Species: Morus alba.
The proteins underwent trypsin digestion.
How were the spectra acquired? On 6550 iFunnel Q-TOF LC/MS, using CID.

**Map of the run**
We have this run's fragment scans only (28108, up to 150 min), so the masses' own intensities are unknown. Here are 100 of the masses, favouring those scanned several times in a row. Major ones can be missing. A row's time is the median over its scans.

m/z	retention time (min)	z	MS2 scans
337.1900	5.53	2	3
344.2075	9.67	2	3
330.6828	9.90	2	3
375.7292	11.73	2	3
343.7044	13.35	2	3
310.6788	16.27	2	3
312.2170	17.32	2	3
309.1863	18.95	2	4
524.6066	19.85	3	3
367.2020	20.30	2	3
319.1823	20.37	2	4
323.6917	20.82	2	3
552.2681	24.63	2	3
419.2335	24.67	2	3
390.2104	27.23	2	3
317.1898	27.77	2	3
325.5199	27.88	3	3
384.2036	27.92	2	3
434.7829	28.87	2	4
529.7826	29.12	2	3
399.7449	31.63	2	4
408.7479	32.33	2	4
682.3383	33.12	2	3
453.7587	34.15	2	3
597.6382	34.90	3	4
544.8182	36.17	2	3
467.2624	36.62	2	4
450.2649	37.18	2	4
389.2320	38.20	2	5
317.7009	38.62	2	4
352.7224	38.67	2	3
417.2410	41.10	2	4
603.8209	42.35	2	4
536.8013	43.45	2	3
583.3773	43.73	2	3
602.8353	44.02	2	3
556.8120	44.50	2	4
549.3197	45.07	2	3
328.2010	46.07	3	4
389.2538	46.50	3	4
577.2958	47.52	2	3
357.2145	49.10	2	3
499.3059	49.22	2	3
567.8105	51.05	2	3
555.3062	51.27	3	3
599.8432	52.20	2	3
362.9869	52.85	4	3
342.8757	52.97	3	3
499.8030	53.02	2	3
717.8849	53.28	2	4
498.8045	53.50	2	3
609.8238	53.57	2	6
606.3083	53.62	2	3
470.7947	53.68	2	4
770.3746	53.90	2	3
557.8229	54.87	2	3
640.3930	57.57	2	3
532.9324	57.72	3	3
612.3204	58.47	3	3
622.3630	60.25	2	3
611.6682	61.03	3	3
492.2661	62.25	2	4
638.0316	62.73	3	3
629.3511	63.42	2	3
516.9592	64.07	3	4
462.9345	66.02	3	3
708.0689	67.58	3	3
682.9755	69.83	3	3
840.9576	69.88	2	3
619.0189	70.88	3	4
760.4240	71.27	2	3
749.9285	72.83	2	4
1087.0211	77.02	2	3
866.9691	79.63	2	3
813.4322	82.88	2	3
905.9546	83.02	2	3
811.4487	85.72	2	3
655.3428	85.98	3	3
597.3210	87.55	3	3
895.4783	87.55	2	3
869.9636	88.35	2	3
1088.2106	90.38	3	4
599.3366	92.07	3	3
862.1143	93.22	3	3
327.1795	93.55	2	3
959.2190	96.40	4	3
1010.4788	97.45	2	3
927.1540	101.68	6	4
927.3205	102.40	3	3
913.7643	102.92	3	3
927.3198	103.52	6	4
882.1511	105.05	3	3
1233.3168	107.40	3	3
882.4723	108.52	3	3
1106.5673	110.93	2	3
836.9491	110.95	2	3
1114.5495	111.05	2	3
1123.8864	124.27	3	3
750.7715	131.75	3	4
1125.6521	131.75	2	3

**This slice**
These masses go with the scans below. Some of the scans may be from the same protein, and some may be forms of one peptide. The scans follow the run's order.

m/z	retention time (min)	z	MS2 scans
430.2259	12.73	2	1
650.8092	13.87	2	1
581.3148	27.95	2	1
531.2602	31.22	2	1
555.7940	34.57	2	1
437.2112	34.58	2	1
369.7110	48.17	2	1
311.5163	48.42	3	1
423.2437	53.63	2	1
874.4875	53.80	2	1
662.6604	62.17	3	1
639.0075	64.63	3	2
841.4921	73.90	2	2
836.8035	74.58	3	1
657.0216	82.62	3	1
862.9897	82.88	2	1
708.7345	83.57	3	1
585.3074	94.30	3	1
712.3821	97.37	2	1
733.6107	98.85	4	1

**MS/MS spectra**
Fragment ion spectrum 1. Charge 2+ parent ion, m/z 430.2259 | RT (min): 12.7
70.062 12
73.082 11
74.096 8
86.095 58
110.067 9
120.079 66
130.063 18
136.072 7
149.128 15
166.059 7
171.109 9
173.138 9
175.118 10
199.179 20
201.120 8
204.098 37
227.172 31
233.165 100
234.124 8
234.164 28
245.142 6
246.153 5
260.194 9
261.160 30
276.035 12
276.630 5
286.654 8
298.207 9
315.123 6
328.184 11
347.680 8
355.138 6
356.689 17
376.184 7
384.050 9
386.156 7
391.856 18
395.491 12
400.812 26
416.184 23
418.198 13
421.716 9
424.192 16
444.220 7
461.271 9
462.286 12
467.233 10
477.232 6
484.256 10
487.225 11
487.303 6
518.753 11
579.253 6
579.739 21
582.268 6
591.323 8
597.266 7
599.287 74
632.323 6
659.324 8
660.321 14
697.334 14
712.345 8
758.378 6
Explained peaks: {"233.165": "a2", "599.287": "y5", "120.079": "imm(F)", "86.095": "imm(L/I)", "261.160": "b2", "356.689": "y6²⁺", "175.118": "y1", "484.256": "y4", "467.233": "y4-NH3", "421.716": "p-NH3²⁺", "234.124": "y4-NH3²⁺", "347.680": "y6-H2O²⁺", "376.184": "b3", "477.232": "b4", "582.268": "y5-NH3", "246.153": "y2"}
Leading candidate: FIDTHAR [0.98]
Protein: 3-hydroxybutyryl-CoA dehydratase (L484_009258, W9SEF1, Morus notabilis)

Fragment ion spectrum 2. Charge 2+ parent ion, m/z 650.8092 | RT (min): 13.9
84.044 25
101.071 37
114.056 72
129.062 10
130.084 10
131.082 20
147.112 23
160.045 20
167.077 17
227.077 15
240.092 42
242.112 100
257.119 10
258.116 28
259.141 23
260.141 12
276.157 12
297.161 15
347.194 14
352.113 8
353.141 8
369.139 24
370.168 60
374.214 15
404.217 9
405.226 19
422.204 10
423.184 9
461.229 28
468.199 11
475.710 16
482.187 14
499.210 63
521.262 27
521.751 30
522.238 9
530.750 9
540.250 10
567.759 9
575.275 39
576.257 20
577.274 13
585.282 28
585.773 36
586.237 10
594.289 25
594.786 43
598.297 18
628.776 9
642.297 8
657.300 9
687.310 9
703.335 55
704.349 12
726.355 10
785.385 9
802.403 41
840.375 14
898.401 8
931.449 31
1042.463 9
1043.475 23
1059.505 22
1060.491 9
Explained peaks: {"242.112": "b2", "114.056": "b1", "499.210": "b4", "370.168": "b3", "703.335": "y7", "802.403": "y8", "575.275": "y6", "101.071": "imm(Q)", "585.773": "y11-NH3²⁺", "931.449": "y9", "521.751": "y10-NH3²⁺", "585.282": "y11-H2O²⁺", "461.229": "y5", "84.044": "imm(E-H2O)", "594.289": "y11²⁺", "147.112": "y1", "1059.505": "y10", "482.187": "b4-NH3", "347.194": "y3", "840.375": "b7", "276.157": "y2", "130.084": "y1-NH3", "726.355": "b6", "404.217": "y4", "785.385": "y8-NH3", "1042.463": "y10-NH3", "642.297": "p-NH3²⁺", "353.141": "b3-NH3"}
Leading candidate: (ac)-AQQEVQNGGAEK [0.99]
Protein: VOC domain-containing protein (L484_015849, W9RDZ4, Morus notabilis)

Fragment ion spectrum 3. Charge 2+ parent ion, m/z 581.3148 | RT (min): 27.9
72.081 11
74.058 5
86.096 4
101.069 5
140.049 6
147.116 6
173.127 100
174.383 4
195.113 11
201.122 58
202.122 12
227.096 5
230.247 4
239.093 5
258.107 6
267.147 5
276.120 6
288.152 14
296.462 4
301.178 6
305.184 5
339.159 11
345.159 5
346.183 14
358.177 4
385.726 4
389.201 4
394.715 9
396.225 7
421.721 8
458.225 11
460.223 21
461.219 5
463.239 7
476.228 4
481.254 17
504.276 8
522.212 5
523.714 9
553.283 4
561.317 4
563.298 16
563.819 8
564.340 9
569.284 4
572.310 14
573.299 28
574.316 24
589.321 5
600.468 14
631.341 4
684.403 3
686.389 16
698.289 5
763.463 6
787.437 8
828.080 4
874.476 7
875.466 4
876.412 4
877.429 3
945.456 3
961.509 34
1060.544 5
Explained peaks: {"173.127": "a2", "201.122": "b2", "961.509": "y10", "573.299": "y6", "460.223": "y5", "481.254": "y10²⁺", "686.389": "y7", "288.152": "b3", "346.183": "y4", "572.310": "p-H2O²⁺", "72.081": "imm(V)", "458.225": "b5-H2O", "787.437": "y8", "874.476": "y9", "258.107": "int. SST-H2O", "276.120": "int. SST", "74.058": "a1", "589.321": "b6", "86.096": "imm(L/I)", "476.228": "b5", "561.317": "a6", "389.201": "int. SSTI", "684.403": "b7-H2O"}
Leading candidate: TVSSTIINGGGR [0.99]
Protein: C2 domain-containing protein (L484_009515, W9RCA0, Morus notabilis)

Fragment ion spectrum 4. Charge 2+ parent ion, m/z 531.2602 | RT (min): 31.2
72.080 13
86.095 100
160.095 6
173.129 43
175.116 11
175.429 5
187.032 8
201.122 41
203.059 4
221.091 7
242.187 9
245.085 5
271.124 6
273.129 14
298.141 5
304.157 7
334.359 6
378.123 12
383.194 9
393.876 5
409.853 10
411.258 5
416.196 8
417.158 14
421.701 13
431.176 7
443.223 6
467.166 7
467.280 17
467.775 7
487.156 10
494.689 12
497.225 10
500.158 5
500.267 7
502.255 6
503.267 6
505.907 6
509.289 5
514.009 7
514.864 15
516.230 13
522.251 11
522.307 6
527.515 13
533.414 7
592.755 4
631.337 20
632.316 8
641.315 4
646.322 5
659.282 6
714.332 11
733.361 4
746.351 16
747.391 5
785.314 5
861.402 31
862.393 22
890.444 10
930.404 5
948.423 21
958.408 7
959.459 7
Explained peaks: {"86.095": "imm(L/I)", "173.129": "a2", "201.122": "b2", "861.402": "y7", "948.423": "y8", "631.337": "y5", "746.351": "y6", "417.158": "int. SDDV", "72.080": "imm(V)", "175.116": "y1", "522.251": "p-H2O²⁺", "431.176": "b4", "304.157": "y2", "298.141": "b3-H2O", "930.404": "y8-H2O"}
Leading candidate: LSDDVDLER [0.99]
Protein: Cell division cycle protein 48-like protein (L484_014570, W9RIC2, Morus notabilis)

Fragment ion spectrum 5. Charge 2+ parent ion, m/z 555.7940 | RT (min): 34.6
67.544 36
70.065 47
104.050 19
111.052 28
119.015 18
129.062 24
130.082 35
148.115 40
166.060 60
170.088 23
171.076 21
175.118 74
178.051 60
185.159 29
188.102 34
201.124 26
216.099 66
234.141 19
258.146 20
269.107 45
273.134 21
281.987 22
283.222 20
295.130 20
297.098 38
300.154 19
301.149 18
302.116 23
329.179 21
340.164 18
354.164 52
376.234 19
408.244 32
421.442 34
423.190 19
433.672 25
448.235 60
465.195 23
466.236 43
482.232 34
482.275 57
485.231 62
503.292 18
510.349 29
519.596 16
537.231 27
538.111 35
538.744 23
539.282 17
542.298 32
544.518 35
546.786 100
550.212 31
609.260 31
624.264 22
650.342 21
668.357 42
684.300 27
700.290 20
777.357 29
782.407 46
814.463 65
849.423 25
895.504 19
Explained peaks: {"546.786": "p-H2O²⁺", "175.118": "y1", "216.099": "b2", "482.275": "y4", "782.407": "y6", "668.357": "y5", "188.102": "a2", "329.179": "b3", "895.504": "y7"}
Leading candidate: NTLNWAVHR [0.98]
Protein: NADH dehydrogenase [ubiquinone] 1 beta subcomplex subunit 9 (L484_004478, W9R9D4, Morus notabilis)

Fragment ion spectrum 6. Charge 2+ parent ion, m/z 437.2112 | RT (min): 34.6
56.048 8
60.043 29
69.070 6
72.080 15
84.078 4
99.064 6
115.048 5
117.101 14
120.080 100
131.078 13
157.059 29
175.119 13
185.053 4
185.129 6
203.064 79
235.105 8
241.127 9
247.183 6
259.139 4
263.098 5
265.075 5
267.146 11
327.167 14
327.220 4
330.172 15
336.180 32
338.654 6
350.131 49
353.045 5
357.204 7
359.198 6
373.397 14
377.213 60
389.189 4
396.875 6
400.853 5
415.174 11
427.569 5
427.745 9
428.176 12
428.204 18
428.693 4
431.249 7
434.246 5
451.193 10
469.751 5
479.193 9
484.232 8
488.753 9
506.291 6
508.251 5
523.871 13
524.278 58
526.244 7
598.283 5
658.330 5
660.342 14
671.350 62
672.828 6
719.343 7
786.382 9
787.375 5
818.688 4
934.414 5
Explained peaks: {"120.080": "imm(F)", "203.064": "b2", "671.350": "y5", "377.213": "y3", "524.278": "y4", "350.131": "b3", "336.180": "y5²⁺", "428.204": "p-H2O²⁺", "175.119": "y1", "786.382": "y6", "479.193": "b4-H2O", "359.198": "y3-H2O", "428.693": "p-NH3²⁺", "259.139": "y2-NH3", "185.053": "b2-H2O"}
Leading candidate: SDFFTTR [0.99]
Protein: C2 domain-containing protein (L484_009515, W9RCA0, Morus notabilis)

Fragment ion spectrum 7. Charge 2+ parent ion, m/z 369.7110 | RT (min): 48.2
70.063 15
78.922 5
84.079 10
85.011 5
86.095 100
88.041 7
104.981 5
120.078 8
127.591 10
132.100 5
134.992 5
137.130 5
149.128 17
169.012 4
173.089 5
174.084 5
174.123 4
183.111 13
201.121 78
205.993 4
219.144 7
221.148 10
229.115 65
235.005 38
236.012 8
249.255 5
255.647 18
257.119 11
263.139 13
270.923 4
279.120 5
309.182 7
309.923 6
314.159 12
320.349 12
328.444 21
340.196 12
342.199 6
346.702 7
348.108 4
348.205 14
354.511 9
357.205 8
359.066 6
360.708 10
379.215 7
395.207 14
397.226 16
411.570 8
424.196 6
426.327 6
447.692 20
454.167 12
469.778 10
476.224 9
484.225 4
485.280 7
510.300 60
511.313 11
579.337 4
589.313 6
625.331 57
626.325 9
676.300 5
Explained peaks: {"86.095": "imm(L/I)", "201.121": "a2", "229.115": "b2", "510.300": "y5", "625.331": "y6", "397.226": "y4", "340.196": "y3", "360.708": "p-H2O²⁺", "342.199": "b3", "589.313": "b6-H2O", "132.100": "y1"}
Leading candidate: LDLGHAL [0.90]
Protein: 3-hydroxybutyryl-CoA dehydratase (L484_009258, W9SEF1, Morus notabilis)

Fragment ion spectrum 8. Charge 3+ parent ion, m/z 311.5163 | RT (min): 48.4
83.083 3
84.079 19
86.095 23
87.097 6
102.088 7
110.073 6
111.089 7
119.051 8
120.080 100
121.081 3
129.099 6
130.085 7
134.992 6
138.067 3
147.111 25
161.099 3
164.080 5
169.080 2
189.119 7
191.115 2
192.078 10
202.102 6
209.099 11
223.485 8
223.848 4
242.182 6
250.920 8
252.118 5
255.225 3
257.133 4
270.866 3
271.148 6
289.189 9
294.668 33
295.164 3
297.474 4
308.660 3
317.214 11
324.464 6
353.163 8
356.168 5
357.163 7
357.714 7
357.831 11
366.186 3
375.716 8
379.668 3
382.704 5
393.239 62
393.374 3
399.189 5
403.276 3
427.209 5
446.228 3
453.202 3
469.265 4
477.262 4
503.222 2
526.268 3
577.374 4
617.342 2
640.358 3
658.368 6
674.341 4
Explained peaks: {"120.080": "imm(F)", "393.239": "y7²⁺", "147.111": "y1", "86.095": "imm(L/I)", "84.079": "imm(K-NH3)", "317.214": "y3", "289.189": "y5²⁺", "130.085": "y1-NH3", "357.714": "y6²⁺", "110.073": "imm(H)", "129.099": "y1-H2O", "242.182": "y2-H2O", "356.168": "b3", "252.118": "b4²⁺", "577.374": "y5", "308.660": "b5²⁺", "191.115": "a2"}
Leading candidate: FAHFLGIK [0.95]
Protein: DEAD-box ATP-dependent RNA helicase 21 (L484_008985, W9QT89, Morus notabilis)

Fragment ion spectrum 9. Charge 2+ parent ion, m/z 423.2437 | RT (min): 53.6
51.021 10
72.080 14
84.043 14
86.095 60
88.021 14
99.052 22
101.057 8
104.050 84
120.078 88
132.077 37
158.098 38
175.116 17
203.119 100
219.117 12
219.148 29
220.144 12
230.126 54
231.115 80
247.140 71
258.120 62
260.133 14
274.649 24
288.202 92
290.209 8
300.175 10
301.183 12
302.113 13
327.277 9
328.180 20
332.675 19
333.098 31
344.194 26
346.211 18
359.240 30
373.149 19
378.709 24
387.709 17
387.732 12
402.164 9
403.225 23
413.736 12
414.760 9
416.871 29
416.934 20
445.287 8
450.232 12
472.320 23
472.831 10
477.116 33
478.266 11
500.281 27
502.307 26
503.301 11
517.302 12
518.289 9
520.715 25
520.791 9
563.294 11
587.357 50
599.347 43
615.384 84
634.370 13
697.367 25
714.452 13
Explained peaks: {"288.202": "y2", "120.078": "imm(F)", "247.140": "b2", "86.095": "imm(L/I)", "599.347": "y5", "219.148": "a2", "500.281": "y4", "403.225": "y3", "346.211": "b3", "175.116": "y1", "72.080": "imm(V)", "300.175": "y5²⁺"}
Leading candidate: FVVPDIR [0.90]
Protein: Pentatricopeptide repeat-containing protein (L484_026026, W9RFU4, Morus notabilis)

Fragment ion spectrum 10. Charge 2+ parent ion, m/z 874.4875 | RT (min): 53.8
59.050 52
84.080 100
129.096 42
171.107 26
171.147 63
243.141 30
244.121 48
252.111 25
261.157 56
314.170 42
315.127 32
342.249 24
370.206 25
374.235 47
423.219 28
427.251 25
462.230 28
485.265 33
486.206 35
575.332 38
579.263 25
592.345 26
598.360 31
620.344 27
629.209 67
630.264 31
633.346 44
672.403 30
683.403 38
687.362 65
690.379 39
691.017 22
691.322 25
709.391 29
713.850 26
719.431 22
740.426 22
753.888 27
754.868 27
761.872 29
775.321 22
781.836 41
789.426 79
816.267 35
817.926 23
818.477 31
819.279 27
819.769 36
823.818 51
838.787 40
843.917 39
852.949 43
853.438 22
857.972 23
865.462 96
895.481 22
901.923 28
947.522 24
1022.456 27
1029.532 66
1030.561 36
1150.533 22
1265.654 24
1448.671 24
Explained peaks: {"84.080": "imm(K-NH3)", "865.462": "p-H2O²⁺", "789.426": "y14²⁺", "1029.532": "y9", "261.157": "y2", "374.235": "y3", "633.346": "y11²⁺", "690.379": "y12²⁺", "598.360": "y5-NH3", "818.477": "b8", "672.403": "y6", "620.344": "b6", "1265.654": "y11", "947.522": "b9", "817.926": "y15²⁺", "719.431": "b7"}
Leading candidate: LGVVNHVVEEGQLLNK [0.99]
Protein: 3-hydroxybutyryl-CoA dehydratase (L484_009258, W9SEF1, Morus notabilis)

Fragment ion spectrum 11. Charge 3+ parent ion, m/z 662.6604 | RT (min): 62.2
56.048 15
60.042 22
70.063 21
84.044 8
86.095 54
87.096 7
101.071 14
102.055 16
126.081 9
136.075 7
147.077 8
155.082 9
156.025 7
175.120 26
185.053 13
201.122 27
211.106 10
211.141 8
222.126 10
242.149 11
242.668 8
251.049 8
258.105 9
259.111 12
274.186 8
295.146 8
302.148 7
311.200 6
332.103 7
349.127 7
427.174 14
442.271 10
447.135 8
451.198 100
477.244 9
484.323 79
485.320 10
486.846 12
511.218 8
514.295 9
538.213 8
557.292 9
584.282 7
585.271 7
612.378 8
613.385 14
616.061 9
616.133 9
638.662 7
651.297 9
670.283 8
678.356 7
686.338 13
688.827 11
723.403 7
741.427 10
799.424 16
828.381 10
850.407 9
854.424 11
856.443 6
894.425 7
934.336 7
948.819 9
Explained peaks: {"484.323": "y4", "86.095": "imm(L/I)", "201.122": "b2", "175.120": "y1", "70.063": "imm(P)", "799.424": "b7", "102.055": "imm(E)", "101.071": "imm(Q)", "686.338": "b6", "442.271": "b4", "741.427": "y6", "828.381": "y14-NH3²⁺", "557.292": "b5", "242.668": "y4²⁺", "447.135": "int. EDSD", "612.378": "y5", "274.186": "y2", "84.044": "imm(E-H2O)", "723.403": "y6-H2O", "585.271": "y10-H2O²⁺", "856.443": "y7"}
Leading candidate: SLIQDEIEDSDEQPLVR [0.99]
Protein: FAS-associated factor 2-B (L484_010569, W9SB84, Morus notabilis)

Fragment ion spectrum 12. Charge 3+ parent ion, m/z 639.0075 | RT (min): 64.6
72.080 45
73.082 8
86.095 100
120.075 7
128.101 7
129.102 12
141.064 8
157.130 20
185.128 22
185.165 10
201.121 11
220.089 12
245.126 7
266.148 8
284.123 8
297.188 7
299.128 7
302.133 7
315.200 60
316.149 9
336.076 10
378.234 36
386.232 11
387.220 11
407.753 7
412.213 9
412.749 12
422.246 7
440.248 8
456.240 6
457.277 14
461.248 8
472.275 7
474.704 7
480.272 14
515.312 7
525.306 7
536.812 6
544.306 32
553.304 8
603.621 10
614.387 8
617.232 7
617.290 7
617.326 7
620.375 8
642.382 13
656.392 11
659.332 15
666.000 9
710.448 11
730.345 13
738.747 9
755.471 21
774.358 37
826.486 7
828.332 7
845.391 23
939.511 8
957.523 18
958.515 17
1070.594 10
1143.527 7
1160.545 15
Explained peaks: no ion series assigned
Leading candidate: unassigned

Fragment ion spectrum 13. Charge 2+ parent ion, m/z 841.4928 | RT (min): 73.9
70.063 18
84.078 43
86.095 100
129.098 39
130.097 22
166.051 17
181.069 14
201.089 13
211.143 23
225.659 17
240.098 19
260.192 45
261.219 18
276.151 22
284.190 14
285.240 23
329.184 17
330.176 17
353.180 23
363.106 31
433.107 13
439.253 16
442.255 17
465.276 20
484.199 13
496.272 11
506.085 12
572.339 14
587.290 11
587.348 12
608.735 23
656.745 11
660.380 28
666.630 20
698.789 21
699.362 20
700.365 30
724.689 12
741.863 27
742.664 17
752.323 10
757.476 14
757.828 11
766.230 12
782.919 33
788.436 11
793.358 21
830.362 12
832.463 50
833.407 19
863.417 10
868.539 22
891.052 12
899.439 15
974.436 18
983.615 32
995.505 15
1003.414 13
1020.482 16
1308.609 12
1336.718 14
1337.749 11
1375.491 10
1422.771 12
Explained peaks: {"86.095": "imm(L/I)", "832.463": "p-H2O²⁺", "260.192": "y2", "983.615": "y9", "660.380": "y6", "868.539": "y8-H2O", "699.362": "b6", "70.063": "imm(P)", "442.255": "y4-H2O", "329.184": "b3", "1422.771": "b13"}
Leading candidate: KAEQELPLILSAELK [0.90]
Protein: VOC domain-containing protein (L484_015849, W9RDZ4, Morus notabilis)

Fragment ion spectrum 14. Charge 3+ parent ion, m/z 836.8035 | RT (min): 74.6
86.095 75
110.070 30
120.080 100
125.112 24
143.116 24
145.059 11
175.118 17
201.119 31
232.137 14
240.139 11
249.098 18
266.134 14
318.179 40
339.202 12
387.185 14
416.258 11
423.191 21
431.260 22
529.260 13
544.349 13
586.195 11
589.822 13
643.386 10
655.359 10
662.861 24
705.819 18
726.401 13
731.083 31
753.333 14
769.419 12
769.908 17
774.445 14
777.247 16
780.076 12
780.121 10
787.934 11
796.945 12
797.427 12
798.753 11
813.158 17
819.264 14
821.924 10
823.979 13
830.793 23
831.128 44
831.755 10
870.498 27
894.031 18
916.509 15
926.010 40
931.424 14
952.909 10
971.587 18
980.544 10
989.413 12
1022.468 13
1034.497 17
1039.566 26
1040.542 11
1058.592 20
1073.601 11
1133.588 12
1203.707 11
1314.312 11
Explained peaks: no ion series assigned
Leading candidate: unassigned

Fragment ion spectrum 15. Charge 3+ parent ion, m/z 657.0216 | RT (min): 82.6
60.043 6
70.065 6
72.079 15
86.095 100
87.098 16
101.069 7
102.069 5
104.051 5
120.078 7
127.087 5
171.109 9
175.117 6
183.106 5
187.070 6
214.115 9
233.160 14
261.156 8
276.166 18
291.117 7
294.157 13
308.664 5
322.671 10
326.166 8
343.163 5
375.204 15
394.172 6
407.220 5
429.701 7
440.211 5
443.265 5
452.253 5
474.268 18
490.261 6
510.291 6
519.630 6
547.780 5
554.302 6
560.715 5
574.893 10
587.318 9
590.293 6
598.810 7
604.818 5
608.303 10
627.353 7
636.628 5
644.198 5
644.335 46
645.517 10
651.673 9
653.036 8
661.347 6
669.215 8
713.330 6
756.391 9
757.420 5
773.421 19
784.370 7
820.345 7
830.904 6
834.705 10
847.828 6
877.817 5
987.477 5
Explained peaks: {"86.095": "imm(L/I)", "644.335": "y6", "773.421": "b7", "276.166": "y2", "474.268": "b4", "87.098": "imm(L/I) isotope", "72.079": "imm(V)", "375.204": "b3", "294.157": "y5²⁺", "322.671": "y6²⁺", "587.318": "y5", "756.391": "b7-NH3", "261.156": "b2", "598.810": "y11²⁺", "627.353": "b6-NH3", "590.293": "y11-NH3²⁺", "175.117": "y1", "187.070": "int. GE", "70.065": "imm(P)", "490.261": "y4", "757.420": "y7", "343.163": "int. IDN", "440.211": "int. PIDN"}
Leading candidate: IFNVLGEPIDNLGPVDTR [0.99]
Protein: ATP synthase subunit beta, chloroplastic (atpB, A0A7U0ITQ2, Morus alba)

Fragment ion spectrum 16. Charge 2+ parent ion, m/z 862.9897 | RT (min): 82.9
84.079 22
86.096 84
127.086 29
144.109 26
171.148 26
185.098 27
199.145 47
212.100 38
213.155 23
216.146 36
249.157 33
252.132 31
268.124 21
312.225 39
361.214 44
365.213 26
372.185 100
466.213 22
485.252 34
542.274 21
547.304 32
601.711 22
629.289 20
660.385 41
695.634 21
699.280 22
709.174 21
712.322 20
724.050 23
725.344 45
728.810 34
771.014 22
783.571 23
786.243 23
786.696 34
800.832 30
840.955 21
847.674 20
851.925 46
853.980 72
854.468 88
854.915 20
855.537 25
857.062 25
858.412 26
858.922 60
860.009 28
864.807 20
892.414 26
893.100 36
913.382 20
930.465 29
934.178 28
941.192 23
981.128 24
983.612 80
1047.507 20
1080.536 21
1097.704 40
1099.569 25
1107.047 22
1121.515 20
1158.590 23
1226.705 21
Explained peaks: no ion series assigned
Leading candidate: no confident match

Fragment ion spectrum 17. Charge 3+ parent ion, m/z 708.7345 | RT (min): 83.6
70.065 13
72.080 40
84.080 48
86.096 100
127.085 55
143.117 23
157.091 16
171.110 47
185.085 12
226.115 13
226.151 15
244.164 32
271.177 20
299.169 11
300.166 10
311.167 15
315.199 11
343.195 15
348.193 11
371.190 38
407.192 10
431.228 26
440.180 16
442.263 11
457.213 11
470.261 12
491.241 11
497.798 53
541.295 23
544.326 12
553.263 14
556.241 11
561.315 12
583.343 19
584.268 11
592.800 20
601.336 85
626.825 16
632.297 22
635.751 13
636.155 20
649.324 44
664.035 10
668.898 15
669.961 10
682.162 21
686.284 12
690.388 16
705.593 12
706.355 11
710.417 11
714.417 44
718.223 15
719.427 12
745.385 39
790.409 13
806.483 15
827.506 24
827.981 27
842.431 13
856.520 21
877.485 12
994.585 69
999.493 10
Explained peaks: {"86.096": "imm(L/I)", "994.585": "y9", "497.798": "y9²⁺", "84.080": "imm(K-NH3)", "171.110": "b2", "72.080": "imm(V)", "371.190": "b4", "244.164": "y2", "827.981": "y15²⁺", "541.295": "b6", "143.117": "a2", "583.343": "y10²⁺", "343.195": "a4", "842.431": "b9-H2O", "70.065": "imm(P)", "470.261": "b5", "315.199": "y3", "442.263": "a5", "710.417": "y13-NH3²⁺"}
Leading candidate: VAEAVAFTAVK(carb)PQLLVEAPK [0.40]
Protein: VOC domain-containing protein (L484_015849, W9RDZ4, Morus notabilis), if the peptide is right

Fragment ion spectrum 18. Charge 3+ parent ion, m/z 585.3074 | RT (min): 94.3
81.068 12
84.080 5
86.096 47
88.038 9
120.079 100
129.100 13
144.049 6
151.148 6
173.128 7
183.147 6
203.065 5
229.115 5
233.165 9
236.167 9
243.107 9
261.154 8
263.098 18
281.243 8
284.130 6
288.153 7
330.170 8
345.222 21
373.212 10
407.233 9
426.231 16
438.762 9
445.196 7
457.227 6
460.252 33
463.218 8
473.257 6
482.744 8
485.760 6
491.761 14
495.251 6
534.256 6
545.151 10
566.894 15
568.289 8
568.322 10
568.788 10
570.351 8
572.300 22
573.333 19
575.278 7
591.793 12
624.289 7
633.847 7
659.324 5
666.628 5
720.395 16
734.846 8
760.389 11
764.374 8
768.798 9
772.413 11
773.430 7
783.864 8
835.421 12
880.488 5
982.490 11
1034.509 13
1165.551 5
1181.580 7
Explained peaks: {"120.079": "imm(F)", "86.096": "imm(L/I)", "460.252": "y4", "572.300": "b5", "345.222": "y3", "573.333": "y5", "263.098": "int. FD", "426.231": "b4-H2O", "720.395": "y6", "1034.509": "b9", "835.421": "y7", "772.413": "b7", "982.490": "y8", "88.038": "imm(D)", "330.170": "b6²⁺", "463.218": "int. SLFD", "482.744": "y8-H2O²⁺", "1181.580": "b10", "84.080": "imm(K-NH3)", "659.324": "b6", "203.065": "b2", "229.115": "int. ID"}
Leading candidate: SDKLQSLFDFIDIGR [0.99]
Protein: FAS-associated factor 2-B (L484_010569, W9SB84, Morus notabilis)

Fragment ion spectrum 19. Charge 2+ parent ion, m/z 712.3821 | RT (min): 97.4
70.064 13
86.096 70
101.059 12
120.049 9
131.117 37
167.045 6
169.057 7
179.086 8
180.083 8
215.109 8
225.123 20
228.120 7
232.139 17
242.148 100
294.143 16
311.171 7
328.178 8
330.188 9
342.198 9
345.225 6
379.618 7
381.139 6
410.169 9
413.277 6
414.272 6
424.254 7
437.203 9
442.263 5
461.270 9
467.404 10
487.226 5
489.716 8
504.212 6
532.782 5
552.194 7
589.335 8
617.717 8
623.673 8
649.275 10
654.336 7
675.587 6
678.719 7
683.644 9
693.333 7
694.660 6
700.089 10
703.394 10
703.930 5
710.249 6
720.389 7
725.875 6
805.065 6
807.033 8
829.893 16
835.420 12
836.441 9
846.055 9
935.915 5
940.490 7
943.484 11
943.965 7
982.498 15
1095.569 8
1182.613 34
Compared with scan 18, this peptide measures about 330.15 Da lighter. Recurring here: scan 18's y3, y7 and y8. Moved by the same mass: that scan's b5 to 242.148 (b2 here), b7 to 442.263 (b4 here).
Explained peaks: {"242.148": "b2", "86.096": "imm(L/I)", "1182.613": "y10", "225.123": "b2-NH3", "232.139": "y2", "982.498": "y8", "835.420": "y7", "410.169": "int. FDF", "342.198": "int. IDI", "589.335": "b5", "1095.569": "y9", "424.254": "b4-H2O", "311.171": "b3-H2O", "414.272": "a4", "345.225": "y3", "442.263": "b4"}
Leading candidate: LQSLFDFIDIGR [0.99]
Protein: FAS-associated factor 2-B (L484_010569, W9SB84, Morus notabilis)

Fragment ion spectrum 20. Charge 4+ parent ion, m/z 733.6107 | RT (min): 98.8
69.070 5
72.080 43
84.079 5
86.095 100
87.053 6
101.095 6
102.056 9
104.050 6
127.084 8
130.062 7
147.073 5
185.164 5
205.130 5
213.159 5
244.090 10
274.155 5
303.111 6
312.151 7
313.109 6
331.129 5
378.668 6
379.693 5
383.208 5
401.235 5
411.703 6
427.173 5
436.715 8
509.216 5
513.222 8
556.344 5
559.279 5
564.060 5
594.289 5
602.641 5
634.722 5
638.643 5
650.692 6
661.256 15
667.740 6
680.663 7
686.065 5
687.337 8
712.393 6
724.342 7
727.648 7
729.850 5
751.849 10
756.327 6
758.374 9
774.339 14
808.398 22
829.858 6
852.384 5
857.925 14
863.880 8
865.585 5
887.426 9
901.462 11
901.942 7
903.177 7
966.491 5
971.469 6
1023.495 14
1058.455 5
Explained peaks: {"86.095": "imm(L/I)", "72.080": "imm(V)", "808.398": "y14²⁺", "661.256": "b6", "857.925": "y15²⁺", "774.339": "b7", "901.462": "y16²⁺", "751.849": "y13²⁺", "887.426": "b8", "758.374": "y6", "102.056": "imm(E)", "436.715": "y7²⁺", "687.337": "y12²⁺", "104.050": "imm(M)", "756.327": "b7-H2O", "378.668": "b7-H2O²⁺", "213.159": "int. VI", "594.289": "y10²⁺", "185.164": "int. VI-CO", "331.129": "b6²⁺", "383.208": "y3", "379.693": "y6²⁺", "427.173": "b4-H2O"}
Leading candidate: GHSYSEIINESVIESVDSLNPFMHAR [0.90]
Protein: Ketol-acid reductoisomerase, chloroplastic (L484_027131, W9S915, Morus notabilis)

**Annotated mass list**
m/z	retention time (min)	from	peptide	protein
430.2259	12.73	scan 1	FIDTHAR	3-hydroxybutyryl-CoA dehydratase (W9SEF1)
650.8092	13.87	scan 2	(ac)-AQQEVQNGGAEK	VOC domain-containing protein (W9RDZ4)
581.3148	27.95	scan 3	TVSSTIINGGGR	C2 domain-containing protein (W9RCA0)
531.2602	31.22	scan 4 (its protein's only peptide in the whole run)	LSDDVDLER	Cell division cycle protein 48-like protein (W9RIC2) (rests on one peptide)
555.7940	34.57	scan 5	NTLNWAVHR	NADH dehydrogenase [ubiquinone] 1 beta subcomplex subunit 9 (W9R9D4)
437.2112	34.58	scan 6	SDFFTTR	C2 domain-containing protein (W9RCA0)
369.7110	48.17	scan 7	LDLGHAL	3-hydroxybutyryl-CoA dehydratase (W9SEF1)
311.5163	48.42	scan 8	FAHFLGIK	DEAD-box ATP-dependent RNA helicase 21 (W9QT89)
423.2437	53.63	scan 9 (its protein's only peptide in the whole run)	FVVPDIR	Pentatricopeptide repeat-containing protein (W9RFU4) (rests on one peptide)
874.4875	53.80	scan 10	LGVVNHVVEEGQLLNK	3-hydroxybutyryl-CoA dehydratase (W9SEF1)
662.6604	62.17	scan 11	SLIQDEIEDSDEQPLVR	FAS-associated factor 2-B (W9SB84)
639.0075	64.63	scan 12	unassigned	-
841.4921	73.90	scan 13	KAEQELPLILSAELK	VOC domain-containing protein (W9RDZ4)
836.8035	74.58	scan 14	unassigned	-
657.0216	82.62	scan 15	IFNVLGEPIDNLGPVDTR	atpB
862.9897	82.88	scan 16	unassigned	-
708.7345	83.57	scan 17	VAEAVAFTAVK(carb)PQLLVEAPK (only a guess)	VOC domain-containing protein (W9RDZ4), if the peptide is right
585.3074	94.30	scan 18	SDKLQSLFDFIDIGR	FAS-associated factor 2-B (W9SB84)
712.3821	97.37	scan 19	LQSLFDFIDIGR	FAS-associated factor 2-B (W9SB84)
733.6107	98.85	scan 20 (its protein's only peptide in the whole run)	GHSYSEIINESVIESVDSLNPFMHAR	Ketol-acid reductoisomerase, chloroplastic (W9S915) (rests on one peptide)

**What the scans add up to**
- Scans 1, 7 and 10: 3 peptides of 3-hydroxybutyryl-CoA dehydratase (L484_009258, W9SEF1, Morus notabilis). These scans cover residues 131-137, 177-192 and 221-227 of its 265 residues.
- Scans 2 and 13: 2 peptides of VOC domain-containing protein (L484_015849, W9RDZ4, Morus notabilis). These scans cover residues 2-13 and 59-73 of its 164 residues. Scan 17 may belong here too.
- Scans 3 and 6: 2 peptides of C2 domain-containing protein (L484_009515, W9RCA0, Morus notabilis). These scans cover residues 25-31 and 93-104 of its 445 residues.
- Scans 11, 18 and 19: 3 peptides of FAS-associated factor 2-B (L484_010569, W9SB84, Morus notabilis). These scans cover residues 322-338 and 540-554 of its 598 residues.